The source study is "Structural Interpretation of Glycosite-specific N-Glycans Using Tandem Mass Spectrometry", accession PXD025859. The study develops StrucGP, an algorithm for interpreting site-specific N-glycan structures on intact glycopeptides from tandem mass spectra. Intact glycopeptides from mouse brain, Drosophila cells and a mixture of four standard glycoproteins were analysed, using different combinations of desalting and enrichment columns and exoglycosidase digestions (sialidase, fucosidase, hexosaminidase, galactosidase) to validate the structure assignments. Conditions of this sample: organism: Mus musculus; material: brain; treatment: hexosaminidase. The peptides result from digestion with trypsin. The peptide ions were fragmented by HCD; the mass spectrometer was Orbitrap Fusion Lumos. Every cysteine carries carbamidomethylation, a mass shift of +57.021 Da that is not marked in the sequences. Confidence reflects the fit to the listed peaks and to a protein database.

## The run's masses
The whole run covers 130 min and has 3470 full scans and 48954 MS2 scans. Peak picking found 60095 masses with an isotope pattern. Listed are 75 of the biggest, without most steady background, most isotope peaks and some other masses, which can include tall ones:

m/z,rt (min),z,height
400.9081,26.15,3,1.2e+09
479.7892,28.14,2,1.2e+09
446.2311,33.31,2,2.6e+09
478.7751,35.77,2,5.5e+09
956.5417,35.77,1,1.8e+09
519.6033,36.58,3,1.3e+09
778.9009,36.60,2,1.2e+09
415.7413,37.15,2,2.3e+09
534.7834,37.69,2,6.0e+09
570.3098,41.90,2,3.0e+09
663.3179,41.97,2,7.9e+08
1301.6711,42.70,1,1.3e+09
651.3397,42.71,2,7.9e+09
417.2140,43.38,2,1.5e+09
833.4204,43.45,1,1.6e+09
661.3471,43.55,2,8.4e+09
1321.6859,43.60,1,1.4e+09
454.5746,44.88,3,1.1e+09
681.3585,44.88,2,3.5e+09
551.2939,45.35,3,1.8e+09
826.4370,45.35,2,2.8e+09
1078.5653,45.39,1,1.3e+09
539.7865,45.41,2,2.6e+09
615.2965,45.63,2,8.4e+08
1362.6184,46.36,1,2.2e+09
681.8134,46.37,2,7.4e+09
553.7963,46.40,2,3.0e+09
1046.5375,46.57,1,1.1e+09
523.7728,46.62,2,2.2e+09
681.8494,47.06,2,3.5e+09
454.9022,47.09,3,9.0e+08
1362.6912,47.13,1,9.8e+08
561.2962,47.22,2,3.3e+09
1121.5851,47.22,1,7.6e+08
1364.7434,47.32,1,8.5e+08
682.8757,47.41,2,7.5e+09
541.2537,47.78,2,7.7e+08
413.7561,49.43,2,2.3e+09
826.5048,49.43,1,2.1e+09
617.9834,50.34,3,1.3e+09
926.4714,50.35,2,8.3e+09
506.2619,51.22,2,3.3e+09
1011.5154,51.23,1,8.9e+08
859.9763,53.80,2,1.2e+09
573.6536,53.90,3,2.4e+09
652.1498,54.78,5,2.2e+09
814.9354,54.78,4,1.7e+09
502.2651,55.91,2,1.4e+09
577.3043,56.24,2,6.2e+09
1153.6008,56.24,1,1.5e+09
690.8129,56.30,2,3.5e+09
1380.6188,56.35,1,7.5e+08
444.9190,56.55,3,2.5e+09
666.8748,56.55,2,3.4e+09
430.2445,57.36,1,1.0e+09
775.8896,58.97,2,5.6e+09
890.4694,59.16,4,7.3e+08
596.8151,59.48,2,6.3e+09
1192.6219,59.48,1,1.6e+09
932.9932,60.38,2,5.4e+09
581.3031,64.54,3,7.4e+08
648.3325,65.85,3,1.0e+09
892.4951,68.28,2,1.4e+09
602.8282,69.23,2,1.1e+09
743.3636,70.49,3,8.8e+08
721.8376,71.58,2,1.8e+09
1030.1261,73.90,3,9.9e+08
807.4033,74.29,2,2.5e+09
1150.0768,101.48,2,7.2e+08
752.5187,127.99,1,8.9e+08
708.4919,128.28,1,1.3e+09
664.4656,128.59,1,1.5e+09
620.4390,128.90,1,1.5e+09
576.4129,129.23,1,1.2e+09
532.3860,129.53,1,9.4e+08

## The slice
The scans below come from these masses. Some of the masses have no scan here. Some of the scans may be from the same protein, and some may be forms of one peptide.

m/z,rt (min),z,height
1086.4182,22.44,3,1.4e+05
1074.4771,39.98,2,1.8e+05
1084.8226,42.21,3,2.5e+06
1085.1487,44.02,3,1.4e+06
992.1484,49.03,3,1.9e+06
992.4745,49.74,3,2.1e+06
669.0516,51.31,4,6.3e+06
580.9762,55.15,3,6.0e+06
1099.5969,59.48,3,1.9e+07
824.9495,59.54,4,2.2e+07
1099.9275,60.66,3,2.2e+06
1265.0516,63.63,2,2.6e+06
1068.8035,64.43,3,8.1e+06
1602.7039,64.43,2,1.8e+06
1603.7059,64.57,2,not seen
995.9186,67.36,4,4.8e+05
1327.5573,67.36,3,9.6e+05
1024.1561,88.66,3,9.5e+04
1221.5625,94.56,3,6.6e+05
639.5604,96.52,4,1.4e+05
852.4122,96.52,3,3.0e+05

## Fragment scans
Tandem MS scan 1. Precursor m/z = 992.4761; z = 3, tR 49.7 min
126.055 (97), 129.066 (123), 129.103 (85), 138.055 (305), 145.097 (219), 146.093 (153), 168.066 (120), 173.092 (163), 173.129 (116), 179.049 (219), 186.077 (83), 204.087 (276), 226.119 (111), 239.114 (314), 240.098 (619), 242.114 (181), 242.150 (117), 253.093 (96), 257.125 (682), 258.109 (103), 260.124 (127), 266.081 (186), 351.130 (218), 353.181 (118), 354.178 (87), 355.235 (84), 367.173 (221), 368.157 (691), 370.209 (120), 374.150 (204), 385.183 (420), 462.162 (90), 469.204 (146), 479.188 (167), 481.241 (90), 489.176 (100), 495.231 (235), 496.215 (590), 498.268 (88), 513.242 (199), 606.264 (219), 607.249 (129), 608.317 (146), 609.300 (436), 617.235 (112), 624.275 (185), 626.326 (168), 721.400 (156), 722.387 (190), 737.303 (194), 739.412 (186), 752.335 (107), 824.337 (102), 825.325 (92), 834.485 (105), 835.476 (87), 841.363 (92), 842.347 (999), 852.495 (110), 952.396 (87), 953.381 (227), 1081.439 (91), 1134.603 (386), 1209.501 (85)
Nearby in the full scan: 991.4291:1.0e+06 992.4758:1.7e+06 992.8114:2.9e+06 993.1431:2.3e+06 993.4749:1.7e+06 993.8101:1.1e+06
Candidate peptides: {"QQQQLLIQQQQQQ[Deamidated]QQQQPQQN[Deamidated]HMS": 0.10, "QQQQLLIQQQQQ[Deamidated]QQQQQPQQN[Deamidated]HMS": 0.10, "QQQQLLIQQ[Deamidated]QQQQQQQQPQQN[Deamidated]HMS": 0.10, "QQQQLLIQQQ[Deamidated]QQQQQQQPQQN[Deamidated]HMS": 0.10}
Identified fragments under the best match:
374.150,y3
489.176,y4
617.235,y5
842.347,y7
257.125,b2
385.183,b3
513.242,b4
626.326,b5
739.412,b6
852.495,b7
824.337,y7-H2O
825.325,y7-NH3
952.396,y8-H2O
953.381,y8-NH3
1081.439,y9-NH3
1209.501,y10-NH3
239.114,b2-H2O
240.098,b2-NH3
367.173,b3-H2O
368.157,b3-NH3
495.231,b4-H2O
496.215,b4-NH3
608.317,b5-H2O
609.300,b5-NH3
721.400,b6-H2O
722.387,b6-NH3
834.485,b7-H2O
835.476,b7-NH3
226.119,int(QP)
242.150,int(QL)
253.093,int(N[Deamidated]H)
258.109,int(QQ[Deamidated])
354.178,int(QQP)
355.235,int(QLL)
370.209,int(QQL)
469.204,int(PQQN[Deamidated])
498.268,int(QQQL)
606.264,int(PQQN[Deamidated]H)
737.303,int(PQQN[Deamidated]HM)

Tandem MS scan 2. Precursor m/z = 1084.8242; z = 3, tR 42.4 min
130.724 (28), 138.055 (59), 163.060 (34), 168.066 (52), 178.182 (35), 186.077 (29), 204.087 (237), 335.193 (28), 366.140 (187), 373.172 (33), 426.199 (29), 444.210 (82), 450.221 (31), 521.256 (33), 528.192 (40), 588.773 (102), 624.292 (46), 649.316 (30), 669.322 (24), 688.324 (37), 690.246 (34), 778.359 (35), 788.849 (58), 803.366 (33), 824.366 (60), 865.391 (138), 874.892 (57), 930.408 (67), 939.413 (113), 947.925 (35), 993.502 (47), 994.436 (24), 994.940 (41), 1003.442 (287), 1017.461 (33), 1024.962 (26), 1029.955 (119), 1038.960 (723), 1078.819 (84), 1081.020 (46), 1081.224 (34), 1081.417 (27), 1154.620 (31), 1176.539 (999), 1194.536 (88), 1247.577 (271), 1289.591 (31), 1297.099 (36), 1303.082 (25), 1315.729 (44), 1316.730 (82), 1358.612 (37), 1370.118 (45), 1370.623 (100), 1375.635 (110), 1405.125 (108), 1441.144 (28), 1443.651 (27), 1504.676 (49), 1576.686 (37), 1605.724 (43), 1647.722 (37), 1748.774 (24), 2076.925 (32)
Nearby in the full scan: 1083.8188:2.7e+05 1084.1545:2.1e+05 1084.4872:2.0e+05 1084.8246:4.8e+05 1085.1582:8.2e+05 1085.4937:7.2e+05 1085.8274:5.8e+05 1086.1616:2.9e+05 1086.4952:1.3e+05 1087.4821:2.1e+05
Candidate peptides: {"ATEAAPQPHEASGEAEATEQAPDVSEQADTSK": 0.99}
Identified fragments:
335.193,y3
450.221,y4
521.256,y5
649.316,y6
778.359,y7
865.391,y8
1176.539,y11
588.773,y11 2+
1375.635,y13
688.324,y13 2+
1504.676,y14
1605.724,y15
803.366,y15 2+
1405.125,y27 2+
373.172,b4
444.210,b5
669.322,b7
1247.577,b13
624.292,b13 2+
1576.686,b16
788.849,b16 2+
1647.722,b17
824.366,b17 2+
1748.774,b18
874.892,b18 2+
939.413,b19 2+
1003.442,b20 2+
2076.925,b21
1038.960,b21 2+
1194.536,b24 2+
426.199,b5-H2O
930.408,b19-H2O 2+
994.436,b20-H2O 2+
1029.955,b21-H2O 2+
1078.819,prec-H2O 3+
994.940,b20-H2O 2+ isotope

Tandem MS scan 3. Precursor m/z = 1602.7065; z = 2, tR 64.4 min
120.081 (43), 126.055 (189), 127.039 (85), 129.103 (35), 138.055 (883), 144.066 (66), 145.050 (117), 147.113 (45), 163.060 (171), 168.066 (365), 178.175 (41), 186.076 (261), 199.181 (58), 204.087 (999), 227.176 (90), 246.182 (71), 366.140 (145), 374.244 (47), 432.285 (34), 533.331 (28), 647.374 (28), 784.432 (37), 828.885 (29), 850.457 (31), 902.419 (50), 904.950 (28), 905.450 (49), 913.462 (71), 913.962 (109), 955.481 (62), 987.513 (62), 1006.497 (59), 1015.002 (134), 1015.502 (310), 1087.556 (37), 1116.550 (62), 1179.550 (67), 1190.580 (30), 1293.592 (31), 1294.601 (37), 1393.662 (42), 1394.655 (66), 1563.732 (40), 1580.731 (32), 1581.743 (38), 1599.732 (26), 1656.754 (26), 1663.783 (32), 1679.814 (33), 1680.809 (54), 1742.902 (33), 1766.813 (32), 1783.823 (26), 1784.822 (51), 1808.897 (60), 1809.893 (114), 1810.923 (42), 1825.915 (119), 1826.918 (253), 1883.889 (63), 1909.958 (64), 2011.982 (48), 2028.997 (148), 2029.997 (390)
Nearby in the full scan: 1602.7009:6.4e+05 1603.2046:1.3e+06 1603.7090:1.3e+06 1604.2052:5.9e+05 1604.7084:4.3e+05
Candidate peptides: {"LLFFDNYEHN[Glycan:HexNAc2Hex6]TSVVK": 0.90}
Identified fragments:
147.113,y1
246.182,y2
432.285,y4
533.331,y5
647.374,y6
784.432,y7
1190.580,y10
227.176,b2
374.244,b3
1179.550,b9
1293.592,b10
1580.731,b13
1679.814,b14
129.103,y1-H2O
1581.743,y13-H2O
199.181,a2
138.055,ox HexNAc fragment
144.066,ox HexNAc fragment
168.066,ox HexNAc-2H2O
186.076,ox HexNAc-H2O
204.087,ox HexNAc
366.140,ox HexHexNAc
1015.002,Y1 2+
1116.550,Y2 2+
1825.915,Y0
2028.997,Y1
120.081,imm(F)
1015.502,Y1 2+ isotope
1294.601,b10 isotope
1680.809,b14 isotope
1826.918,Y0 isotope

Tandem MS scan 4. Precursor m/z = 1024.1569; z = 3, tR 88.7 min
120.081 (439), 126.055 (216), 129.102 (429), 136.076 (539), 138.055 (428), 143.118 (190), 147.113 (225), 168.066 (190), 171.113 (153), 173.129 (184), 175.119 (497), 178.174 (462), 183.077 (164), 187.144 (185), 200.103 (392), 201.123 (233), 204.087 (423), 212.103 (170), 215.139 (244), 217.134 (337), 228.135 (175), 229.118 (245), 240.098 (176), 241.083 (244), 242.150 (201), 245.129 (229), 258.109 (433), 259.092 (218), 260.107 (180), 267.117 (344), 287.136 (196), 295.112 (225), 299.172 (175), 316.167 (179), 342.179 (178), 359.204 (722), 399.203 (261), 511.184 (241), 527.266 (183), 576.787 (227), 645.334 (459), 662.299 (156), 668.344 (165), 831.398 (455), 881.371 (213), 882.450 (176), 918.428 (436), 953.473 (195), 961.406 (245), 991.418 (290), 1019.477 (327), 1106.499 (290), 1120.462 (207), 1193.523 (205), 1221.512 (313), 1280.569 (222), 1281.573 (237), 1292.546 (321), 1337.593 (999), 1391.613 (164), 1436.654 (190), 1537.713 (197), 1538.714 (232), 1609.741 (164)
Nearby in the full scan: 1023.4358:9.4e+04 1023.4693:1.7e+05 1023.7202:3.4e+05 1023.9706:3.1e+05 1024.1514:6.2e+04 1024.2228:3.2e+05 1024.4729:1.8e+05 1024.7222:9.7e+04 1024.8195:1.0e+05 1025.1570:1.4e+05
Candidate peptides: {"AQSAQEPAVAQAVVEEAVATEAEEEEEGAK": 0.90}
Identified fragments:
147.113,y1
662.299,y6
991.418,y9
1120.462,y10
1221.512,y11
1292.546,y12
1391.613,y13
200.103,b2
287.136,b3
953.473,b10
129.102,y1-H2O
201.123,y2-NH3
183.077,b2-NH3
Another precursor seems to contribute: MYTDIQEPMLNAAQEQFGGNPFATVGSSSTSGEGTQPSR, charge 4, m/z 1023.47; its peaks: y1 175.119, b2 295.112, y3 359.204, b4 511.184, y6 645.334, y8 831.398, b7 881.371, y9 918.428, y10 1019.477, y13 1280.569, y14 1337.593, y15 1436.654, y16 1537.713

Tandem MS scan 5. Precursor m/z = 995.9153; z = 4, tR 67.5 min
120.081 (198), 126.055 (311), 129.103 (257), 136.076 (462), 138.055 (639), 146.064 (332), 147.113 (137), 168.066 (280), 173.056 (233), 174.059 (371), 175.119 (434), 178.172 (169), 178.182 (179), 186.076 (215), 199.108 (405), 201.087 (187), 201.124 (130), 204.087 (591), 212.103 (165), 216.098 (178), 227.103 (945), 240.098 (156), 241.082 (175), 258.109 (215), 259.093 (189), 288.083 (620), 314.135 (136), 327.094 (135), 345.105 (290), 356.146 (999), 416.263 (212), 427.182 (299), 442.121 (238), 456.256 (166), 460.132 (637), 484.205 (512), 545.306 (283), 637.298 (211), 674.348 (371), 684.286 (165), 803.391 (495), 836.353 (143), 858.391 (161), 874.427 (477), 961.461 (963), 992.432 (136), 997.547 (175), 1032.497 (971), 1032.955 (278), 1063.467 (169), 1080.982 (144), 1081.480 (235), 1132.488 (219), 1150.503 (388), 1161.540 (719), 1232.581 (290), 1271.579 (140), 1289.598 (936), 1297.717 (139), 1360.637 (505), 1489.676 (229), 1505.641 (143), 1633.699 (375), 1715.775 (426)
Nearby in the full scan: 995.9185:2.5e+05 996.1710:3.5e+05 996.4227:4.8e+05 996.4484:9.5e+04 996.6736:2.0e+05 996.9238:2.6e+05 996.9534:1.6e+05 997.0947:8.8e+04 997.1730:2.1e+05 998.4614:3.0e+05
Candidate peptides: {"[Acetyl]-MDGDGDPESVSHPEEASPEEQPEEAGAEASAEEEQLR": 0.90}
Identified fragments:
175.119,y1
416.263,y3
545.306,y4
674.348,y5
803.391,y6
874.427,y7
961.461,y8
1032.497,y9
1161.540,y10
1232.581,y11
1289.598,y12
1360.637,y13
1489.676,y14
1715.775,y16
858.391,y16 2+
174.059,b1
1271.579,y12-H2O
146.064,a1
240.098,int(EAG-H2O)
258.109,int(EAG)
288.083,int(DGD)
314.135,int(PES)
345.105,int(DGDG)
356.146,int(PEE)
427.182,int(PEEA)
484.205,int(PEEQ)
637.298,int(PESVSH)

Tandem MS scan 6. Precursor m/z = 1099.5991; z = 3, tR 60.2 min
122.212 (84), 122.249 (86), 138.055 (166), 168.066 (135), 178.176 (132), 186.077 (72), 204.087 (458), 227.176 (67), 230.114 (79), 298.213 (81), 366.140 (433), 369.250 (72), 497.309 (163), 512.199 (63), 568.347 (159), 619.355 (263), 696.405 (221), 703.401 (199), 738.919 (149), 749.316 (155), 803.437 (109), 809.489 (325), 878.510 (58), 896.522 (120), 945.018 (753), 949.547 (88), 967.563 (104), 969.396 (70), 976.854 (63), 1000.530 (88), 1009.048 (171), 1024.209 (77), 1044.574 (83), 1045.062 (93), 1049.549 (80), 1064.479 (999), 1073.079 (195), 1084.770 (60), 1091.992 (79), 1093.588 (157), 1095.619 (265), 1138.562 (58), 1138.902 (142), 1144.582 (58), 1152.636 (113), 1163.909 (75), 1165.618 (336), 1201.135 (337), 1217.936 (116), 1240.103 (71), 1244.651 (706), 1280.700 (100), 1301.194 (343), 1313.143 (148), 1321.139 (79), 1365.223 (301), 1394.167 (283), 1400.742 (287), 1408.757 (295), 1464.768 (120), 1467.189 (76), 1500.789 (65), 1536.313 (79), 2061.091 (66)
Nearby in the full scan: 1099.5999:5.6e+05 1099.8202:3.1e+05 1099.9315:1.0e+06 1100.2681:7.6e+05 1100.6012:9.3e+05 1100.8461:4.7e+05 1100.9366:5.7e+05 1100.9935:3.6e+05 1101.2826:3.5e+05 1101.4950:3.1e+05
Candidate peptides: {"ILAAQAQLSAQGGAQPSVEAPAPPRPTATQLTR": 0.99}
Identified fragments:
619.355,y11 2+
703.401,y13 2+
738.919,y14 2+
803.437,y15 2+
945.018,y18 2+
1009.048,y19 2+
1044.574,y20 2+
1073.079,y21 2+
1165.618,y23 2+
1201.135,y24 2+
1244.651,y25 2+
1301.194,y26 2+
1365.223,y27 2+
1400.742,y28 2+
1464.768,y29 2+
1024.209,y31 3+
227.176,b2
298.213,b3
369.250,b4
497.309,b5
568.347,b6
696.405,b7
809.489,b8
896.522,b9
967.563,b10
1095.619,b11
1152.636,b12
1280.700,b14
1408.757,b15
1000.530,y19-NH3 2+
878.510,b9-H2O
949.547,b10-H2O
1093.588,prec-H2O 3+
230.114,int(TQ)

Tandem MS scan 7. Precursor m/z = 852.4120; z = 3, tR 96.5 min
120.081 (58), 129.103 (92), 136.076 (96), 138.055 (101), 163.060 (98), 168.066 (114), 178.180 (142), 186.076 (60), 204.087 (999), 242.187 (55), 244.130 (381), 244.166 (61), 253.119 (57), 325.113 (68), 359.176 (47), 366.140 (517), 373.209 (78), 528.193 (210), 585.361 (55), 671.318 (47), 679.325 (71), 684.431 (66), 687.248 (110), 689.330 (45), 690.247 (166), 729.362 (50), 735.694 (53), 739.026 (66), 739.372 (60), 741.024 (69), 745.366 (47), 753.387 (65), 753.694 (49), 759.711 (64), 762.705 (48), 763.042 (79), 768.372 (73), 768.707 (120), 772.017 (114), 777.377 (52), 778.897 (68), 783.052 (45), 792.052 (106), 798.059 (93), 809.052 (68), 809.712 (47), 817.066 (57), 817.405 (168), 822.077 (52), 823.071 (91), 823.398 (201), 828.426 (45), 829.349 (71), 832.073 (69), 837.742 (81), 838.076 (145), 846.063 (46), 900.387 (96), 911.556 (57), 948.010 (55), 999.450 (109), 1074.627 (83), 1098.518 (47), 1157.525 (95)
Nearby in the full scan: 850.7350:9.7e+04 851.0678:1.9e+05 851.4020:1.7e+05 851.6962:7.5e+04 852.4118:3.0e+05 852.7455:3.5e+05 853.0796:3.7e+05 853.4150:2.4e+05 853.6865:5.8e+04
Candidate peptides: {"NMITGTAPLDGCILVVAANDGPMPQ": 0.90}
Identified fragments:
244.130,y2
829.349,y8
900.387,y9
999.450,y10
1098.518,y11
359.176,b3
689.330,b7
671.318,b7-H2O
768.372,b8-H2O

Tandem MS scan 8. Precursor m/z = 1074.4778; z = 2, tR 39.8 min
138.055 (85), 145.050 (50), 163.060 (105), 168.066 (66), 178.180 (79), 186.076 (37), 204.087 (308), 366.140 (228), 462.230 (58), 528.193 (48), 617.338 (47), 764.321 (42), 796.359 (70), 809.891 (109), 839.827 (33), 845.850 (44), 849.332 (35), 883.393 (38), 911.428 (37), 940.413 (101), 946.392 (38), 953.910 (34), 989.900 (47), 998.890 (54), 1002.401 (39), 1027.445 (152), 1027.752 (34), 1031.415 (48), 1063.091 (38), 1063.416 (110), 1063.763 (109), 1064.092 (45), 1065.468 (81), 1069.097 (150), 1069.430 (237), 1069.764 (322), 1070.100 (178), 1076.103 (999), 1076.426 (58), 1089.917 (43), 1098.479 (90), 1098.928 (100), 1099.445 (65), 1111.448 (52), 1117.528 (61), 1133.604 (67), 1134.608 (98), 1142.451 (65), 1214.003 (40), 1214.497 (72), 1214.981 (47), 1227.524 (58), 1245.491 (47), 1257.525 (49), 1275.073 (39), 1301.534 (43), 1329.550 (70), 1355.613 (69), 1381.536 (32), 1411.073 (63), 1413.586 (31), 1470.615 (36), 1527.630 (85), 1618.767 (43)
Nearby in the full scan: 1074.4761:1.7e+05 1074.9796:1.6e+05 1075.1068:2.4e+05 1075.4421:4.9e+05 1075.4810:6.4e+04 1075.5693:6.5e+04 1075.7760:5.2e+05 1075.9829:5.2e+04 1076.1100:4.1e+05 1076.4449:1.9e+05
Candidate peptides: {"IEEEGSEQEGGQEEGAGGLSR": 0.60}
Identified fragments:
617.338,y7
1117.528,y12
1031.415,b9
1065.468,prec-H2O 2+
Another precursor seems to contribute: GGSGGSHGGGSGFGGESGGSYGGGEEASGSGGGYGGGSGK, charge 3, m/z 1075.11; its peaks: y6 462.230, y10 796.359, y11 883.393, y12 940.413, b13 1002.401, y13 1027.445, y14 1098.479, y15 1227.524, b16 1245.491, y17 1413.586, y18 1470.615, y19 1527.630

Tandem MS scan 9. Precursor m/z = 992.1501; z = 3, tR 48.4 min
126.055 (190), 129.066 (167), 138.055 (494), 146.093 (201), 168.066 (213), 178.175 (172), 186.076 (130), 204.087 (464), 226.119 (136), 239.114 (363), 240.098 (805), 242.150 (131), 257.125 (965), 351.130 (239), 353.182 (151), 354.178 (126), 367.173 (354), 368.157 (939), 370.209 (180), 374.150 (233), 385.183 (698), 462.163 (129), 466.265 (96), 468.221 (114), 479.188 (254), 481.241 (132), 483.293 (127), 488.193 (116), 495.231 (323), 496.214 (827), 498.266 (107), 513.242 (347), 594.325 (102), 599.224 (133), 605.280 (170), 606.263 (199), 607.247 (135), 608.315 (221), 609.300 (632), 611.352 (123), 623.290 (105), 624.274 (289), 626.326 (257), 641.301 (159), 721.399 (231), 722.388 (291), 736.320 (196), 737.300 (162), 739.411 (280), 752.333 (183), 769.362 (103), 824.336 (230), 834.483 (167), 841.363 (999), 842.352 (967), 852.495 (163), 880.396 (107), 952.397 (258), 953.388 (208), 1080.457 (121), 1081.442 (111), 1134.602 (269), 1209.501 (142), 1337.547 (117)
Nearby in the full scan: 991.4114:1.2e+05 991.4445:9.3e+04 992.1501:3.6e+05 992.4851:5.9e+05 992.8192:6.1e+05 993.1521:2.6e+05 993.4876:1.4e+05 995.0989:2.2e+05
Candidate peptides: {"QQQQLLIQQQQQQQQQQPQ[Deamidated]QNHMS": 0.30, "QQQQLLIQQQQQQQQQQPQQ[Deamidated]NHMS": 0.25, "QQQQLLIQQQQQQQQQQ[Deamidated]PQQNHMS": 0.15, "QQQQLLIQQQQQQQQQ[Deamidated]QPQQNHMS": 0.10}
Identified fragments under the best match:
374.150,y3
488.193,y4
842.352,y7
257.125,b2
385.183,b3
513.242,b4
626.326,b5
739.411,b6
852.495,b7
599.224,y5-NH3
824.336,y7-H2O
952.397,y8-H2O
953.388,y8-NH3
1080.457,y9-H2O
1081.442,y9-NH3
1209.501,y10-NH3
1337.547,y11-NH3
239.114,b2-H2O
240.098,b2-NH3
367.173,b3-H2O
368.157,b3-NH3
495.231,b4-H2O
496.214,b4-NH3
608.315,b5-H2O
609.300,b5-NH3
721.399,b6-H2O
722.388,b6-NH3
834.483,b7-H2O
226.119,int(QP)
242.150,int(QL)
354.178,int(QQP)
370.209,int(QQL)
483.293,int(QQLL)
498.266,int(QQQL)
606.263,int(PQ[Deamidated]QNH)
737.300,int(PQ[Deamidated]QNHM)

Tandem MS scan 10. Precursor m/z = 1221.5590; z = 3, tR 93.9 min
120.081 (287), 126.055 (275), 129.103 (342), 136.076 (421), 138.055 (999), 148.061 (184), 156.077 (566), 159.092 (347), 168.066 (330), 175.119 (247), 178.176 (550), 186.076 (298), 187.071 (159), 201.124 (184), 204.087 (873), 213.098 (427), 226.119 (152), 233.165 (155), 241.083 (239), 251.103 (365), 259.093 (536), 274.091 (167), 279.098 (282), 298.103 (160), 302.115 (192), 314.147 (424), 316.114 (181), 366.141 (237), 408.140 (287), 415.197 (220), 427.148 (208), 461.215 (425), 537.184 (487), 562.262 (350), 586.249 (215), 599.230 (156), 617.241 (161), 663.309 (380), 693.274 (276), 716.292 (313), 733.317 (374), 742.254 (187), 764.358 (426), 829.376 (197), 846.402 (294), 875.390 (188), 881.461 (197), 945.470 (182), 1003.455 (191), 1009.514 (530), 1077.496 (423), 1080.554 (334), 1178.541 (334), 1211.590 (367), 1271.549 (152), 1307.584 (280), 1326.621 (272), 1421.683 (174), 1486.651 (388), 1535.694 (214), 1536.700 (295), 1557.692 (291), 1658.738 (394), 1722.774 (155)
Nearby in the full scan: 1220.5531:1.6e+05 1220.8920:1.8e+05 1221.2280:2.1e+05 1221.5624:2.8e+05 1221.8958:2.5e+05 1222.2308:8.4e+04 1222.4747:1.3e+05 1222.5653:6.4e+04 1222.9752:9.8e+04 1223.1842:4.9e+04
Candidate peptides: no confident match

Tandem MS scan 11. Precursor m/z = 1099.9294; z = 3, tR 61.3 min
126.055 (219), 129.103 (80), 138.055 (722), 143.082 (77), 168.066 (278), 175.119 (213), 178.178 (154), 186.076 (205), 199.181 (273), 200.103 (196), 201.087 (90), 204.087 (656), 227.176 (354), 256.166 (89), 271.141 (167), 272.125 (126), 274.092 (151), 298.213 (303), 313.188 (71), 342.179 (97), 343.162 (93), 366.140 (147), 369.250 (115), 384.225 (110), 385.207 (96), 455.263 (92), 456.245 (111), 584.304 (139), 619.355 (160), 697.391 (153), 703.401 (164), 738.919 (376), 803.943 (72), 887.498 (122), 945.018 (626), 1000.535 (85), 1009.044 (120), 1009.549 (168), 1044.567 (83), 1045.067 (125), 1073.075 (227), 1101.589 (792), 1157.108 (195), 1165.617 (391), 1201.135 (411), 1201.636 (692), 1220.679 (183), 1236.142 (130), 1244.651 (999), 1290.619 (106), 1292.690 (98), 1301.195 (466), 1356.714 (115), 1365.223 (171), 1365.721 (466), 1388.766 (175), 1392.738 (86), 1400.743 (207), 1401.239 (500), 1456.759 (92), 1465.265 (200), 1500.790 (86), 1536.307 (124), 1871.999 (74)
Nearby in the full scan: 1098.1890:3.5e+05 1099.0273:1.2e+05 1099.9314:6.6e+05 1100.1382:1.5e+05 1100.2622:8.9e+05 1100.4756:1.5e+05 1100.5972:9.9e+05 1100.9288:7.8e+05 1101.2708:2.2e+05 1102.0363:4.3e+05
Against scan 6, the neutral mass is about 0.99 Da heavier. The peaks in common include scan 6's y18 2+, y19 2+, y20 2+, y21 2+, y23 2+, y24 2+, y25 2+ and y26 2+. Moved by the same mass, divided by the ion's charge: that scan's b7 to 697.391, y27 2+ to 1365.721, y28 2+ to 1401.239, y29 2+ to 1465.265.
Candidate peptides: {"ILAAQAQ[Deamidated]LSAQGGAQPSVEAPAPPRPTATQLTR": 0.55, "ILAAQ[Deamidated]AQLSAQGGAQPSVEAPAPPRPTATQLTR": 0.45}
Identified fragments under the best match:
175.119,y1
887.498,y8
619.355,y11 2+
703.401,y13 2+
738.919,y14 2+
945.018,y18 2+
1009.044,y19 2+
1044.567,y20 2+
1073.075,y21 2+
1101.589,y22 2+
1165.617,y23 2+
1201.135,y24 2+
1244.651,y25 2+
1301.195,y26 2+
1365.721,y27 2+
1401.239,y28 2+
1465.265,y29 2+
1500.790,y30 2+
1536.307,y31 2+
227.176,b2
298.213,b3
369.250,b4
697.391,b7
1220.679,y11-NH3
1388.766,y13-NH3
1871.999,y18-NH3
1000.535,y19-NH3 2+
1157.108,y23-NH3 2+
1236.142,y25-NH3 2+
1292.690,y26-NH3 2+
1356.714,y27-H2O 2+
1456.759,y29-NH3 2+
199.181,a2
143.082,int(AA)
200.103,int(AQ)
201.087,int(AQ[Deamidated])
256.166,int(LAA)
271.141,int(AAQ)
342.179,int(AAQA)
384.225,int(LAAQ)
1009.549,y19 2+ isotope
1045.067,y20 2+ isotope
1201.636,y24 2+ isotope

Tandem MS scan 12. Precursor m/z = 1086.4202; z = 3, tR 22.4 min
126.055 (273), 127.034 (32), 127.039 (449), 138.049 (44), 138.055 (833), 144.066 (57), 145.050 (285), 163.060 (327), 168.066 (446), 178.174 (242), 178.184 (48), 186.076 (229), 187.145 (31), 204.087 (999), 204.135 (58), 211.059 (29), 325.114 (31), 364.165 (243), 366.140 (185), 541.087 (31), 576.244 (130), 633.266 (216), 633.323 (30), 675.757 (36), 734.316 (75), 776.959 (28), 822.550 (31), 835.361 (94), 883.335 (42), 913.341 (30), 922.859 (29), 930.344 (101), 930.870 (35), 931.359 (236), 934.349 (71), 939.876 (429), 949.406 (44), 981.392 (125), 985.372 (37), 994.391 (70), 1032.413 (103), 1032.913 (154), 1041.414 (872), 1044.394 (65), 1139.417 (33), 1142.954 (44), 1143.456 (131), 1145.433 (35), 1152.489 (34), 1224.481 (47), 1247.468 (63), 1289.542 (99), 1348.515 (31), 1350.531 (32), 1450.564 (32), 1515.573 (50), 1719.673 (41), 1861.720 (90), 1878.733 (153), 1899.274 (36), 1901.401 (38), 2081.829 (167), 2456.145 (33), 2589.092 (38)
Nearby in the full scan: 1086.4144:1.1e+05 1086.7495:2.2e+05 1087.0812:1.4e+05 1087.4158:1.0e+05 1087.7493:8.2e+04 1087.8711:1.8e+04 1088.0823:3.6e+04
Candidate peptides: {"LTCECEHNTTGPDCGK with an N-glycan of about 1379 Da, composition not settled": 0.90}
Identified fragments:
204.135,y2
364.165,y3
576.244,y5
633.266,y6
734.316,y7
835.361,y8
949.406,y9
883.335,y15 2+
930.344,b7
1044.394,b8
1145.433,b9
1515.573,b13
187.145,a2
138.055,ox HexNAc fragment
144.066,ox HexNAc fragment
168.066,ox HexNAc-2H2O
186.076,ox HexNAc-H2O
204.087,ox HexNAc
366.140,ox HexHexNAc
939.876,Y0 2+
1041.414,Y1 2+
1142.954,Y2 2+
1878.733,Y0
2081.829,Y1

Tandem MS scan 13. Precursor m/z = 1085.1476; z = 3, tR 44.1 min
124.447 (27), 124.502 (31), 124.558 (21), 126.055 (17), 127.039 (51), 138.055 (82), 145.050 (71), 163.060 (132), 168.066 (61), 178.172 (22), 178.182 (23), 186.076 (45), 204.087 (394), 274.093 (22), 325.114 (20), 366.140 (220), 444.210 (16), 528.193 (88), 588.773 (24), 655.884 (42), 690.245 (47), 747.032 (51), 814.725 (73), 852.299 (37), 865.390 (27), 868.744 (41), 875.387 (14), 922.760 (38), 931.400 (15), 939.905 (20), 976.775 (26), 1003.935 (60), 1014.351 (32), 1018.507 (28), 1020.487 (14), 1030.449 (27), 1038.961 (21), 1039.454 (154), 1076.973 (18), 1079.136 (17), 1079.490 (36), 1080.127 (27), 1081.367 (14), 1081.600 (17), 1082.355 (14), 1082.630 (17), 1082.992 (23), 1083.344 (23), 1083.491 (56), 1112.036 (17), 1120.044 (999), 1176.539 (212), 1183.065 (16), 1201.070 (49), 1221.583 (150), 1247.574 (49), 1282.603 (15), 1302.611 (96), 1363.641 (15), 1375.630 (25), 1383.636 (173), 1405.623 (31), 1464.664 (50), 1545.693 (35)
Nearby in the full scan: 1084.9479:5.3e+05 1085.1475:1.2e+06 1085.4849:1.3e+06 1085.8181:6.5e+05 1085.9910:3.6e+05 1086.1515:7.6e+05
Compared with scan 2, this peptide measures about 0.97 Da heavier. Shared peaks include that scan's b5, y8, y11, y11 2+ and y13. Moved by the same mass, divided by the ion's charge: scan 2's b18 2+ to 875.387, b19 2+ to 939.905, b20 2+ to 1003.935, b21 2+ to 1039.454, y27 2+ to 1405.623.
Candidate peptides: {"ATEAAPQ[Deamidated]PHEASGEAEATEQAPDVSEQADTSK": 0.50}
Identified fragments:
865.390,y8
1079.490,y10
1176.539,y11
588.773,y11 2+
1247.574,y12
1375.630,y13
1405.623,y27 2+
444.210,b5
875.387,b18 2+
939.905,b19 2+
1003.935,b20 2+
1039.454,b21 2+
931.400,b19-NH3 2+
1030.449,b21-H2O 2+
1079.136,prec-H2O 3+

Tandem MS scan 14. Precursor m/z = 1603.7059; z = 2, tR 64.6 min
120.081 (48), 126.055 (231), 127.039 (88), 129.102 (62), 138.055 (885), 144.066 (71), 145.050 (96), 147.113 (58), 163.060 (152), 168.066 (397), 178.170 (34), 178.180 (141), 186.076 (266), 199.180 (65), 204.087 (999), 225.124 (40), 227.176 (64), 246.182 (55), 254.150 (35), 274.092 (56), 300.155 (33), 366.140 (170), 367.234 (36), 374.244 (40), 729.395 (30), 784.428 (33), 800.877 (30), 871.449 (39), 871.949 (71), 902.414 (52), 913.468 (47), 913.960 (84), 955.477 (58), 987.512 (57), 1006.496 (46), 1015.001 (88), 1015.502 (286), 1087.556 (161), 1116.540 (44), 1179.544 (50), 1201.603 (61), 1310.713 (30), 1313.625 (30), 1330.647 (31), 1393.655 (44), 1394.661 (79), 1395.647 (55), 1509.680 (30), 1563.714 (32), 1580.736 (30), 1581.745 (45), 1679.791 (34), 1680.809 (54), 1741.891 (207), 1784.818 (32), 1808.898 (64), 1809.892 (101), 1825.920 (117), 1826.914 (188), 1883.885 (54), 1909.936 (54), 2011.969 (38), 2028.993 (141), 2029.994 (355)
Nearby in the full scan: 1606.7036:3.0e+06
Candidate peptides: {"LLFFDNYEHNTSVVK carrying about 1378 Da of N-glycan of unsettled composition, taking the precursor as the M+2 isotope peak": 0.90}
Identified fragments:
147.113,y1
246.182,y2
784.428,y7
913.468,y8
227.176,b2
374.244,b3
1179.544,b9
1580.736,b13
1679.791,b14
129.102,y1-H2O
1581.745,y13-H2O
1563.714,b13-NH3
199.180,a2
138.055,ox HexNAc fragment
144.066,ox HexNAc fragment
168.066,ox HexNAc-2H2O
186.076,ox HexNAc-H2O
204.087,ox HexNAc
366.140,ox HexHexNAc
1015.001,Y1 2+
1116.540,Y2 2+
1825.920,Y0
2028.993,Y1
120.081,imm(F)
1826.914,Y0 isotope

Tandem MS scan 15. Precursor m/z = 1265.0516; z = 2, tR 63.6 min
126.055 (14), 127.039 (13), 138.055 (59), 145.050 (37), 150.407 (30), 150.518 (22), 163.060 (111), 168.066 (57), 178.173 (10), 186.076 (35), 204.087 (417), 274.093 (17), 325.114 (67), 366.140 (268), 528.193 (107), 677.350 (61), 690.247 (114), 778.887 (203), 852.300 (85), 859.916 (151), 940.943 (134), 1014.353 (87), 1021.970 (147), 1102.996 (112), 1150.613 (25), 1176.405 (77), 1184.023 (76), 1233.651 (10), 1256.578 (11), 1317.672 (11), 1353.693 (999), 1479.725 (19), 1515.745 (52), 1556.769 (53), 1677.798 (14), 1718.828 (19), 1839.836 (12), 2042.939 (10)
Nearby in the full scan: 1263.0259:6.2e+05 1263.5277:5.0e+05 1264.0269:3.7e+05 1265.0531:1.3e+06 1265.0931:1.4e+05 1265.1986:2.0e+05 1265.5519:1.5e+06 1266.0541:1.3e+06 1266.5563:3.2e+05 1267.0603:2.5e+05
Candidate peptides: no confident match

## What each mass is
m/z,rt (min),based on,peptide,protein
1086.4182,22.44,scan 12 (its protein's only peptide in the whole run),LTCECEHNTTGPDCGK plus an N-glycan near 1379 Da; its composition is open,Ntng1 (rests on one peptide)
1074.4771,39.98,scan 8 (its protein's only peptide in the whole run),IEEEGSEQEGGQEEGAGGLSR (uncertain),"Kank4, if the peptide is right (rests on one peptide)"
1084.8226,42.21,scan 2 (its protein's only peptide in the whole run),ATEAAPQPHEASGEAEATEQAPDVSEQADTSK,Ccar2 (rests on one peptide)
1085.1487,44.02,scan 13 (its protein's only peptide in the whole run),ATEAAPQ[Deamidated]PHEASGEAEATEQAPDVSEQADTSK (uncertain),"Ccar2, if the peptide is right (rests on one peptide)"
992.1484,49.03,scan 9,QQQQLLIQQQQQQQQQQPQ[Deamidated]QNHMS (only a guess),"Lin7a, if the peptide is right"
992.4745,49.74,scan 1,QQQQLLIQQQQQQ[Deamidated]QQQQPQQN[Deamidated]HMS (only a guess),"Lin7a, if the peptide is right"
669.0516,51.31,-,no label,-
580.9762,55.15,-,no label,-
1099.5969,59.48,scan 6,ILAAQAQLSAQGGAQPSVEAPAPPRPTATQLTR,Slc25a22
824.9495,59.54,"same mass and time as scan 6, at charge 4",ILAAQAQLSAQGGAQPSVEAPAPPRPTATQLTR,Slc25a22
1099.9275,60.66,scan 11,ILAAQAQ[Deamidated]LSAQGGAQPSVEAPAPPRPTATQLTR (site uncertain),Slc25a22
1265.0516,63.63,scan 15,no label,-
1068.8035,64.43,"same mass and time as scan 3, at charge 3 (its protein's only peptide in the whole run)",LLFFDNYEHN[Glycan:HexNAc2Hex6]TSVVK,Scn1b (rests on one peptide)
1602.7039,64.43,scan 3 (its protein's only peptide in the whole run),LLFFDNYEHN[Glycan:HexNAc2Hex6]TSVVK,Scn1b (rests on one peptide)
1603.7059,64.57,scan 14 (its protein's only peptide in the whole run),"LLFFDNYEHNTSVVK with an N-glycan of about 1378 Da, composition not settled, taking the precursor as the M+2 isotope peak",Scn1b (rests on one peptide)
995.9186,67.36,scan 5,[Acetyl]-MDGDGDPESVSHPEEASPEEQPEEAGAEASAEEEQLR,Fbxo2
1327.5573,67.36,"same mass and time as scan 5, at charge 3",[Acetyl]-MDGDGDPESVSHPEEASPEEQPEEAGAEASAEEEQLR,Fbxo2
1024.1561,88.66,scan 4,AQSAQEPAVAQAVVEEAVATEAEEEEEGAK,Iqsec3
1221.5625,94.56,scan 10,no label,-
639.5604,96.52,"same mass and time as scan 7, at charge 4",NMITGTAPLDGCILVVAANDGPMPQ,Tufm
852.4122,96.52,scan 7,NMITGTAPLDGCILVVAANDGPMPQ,Tufm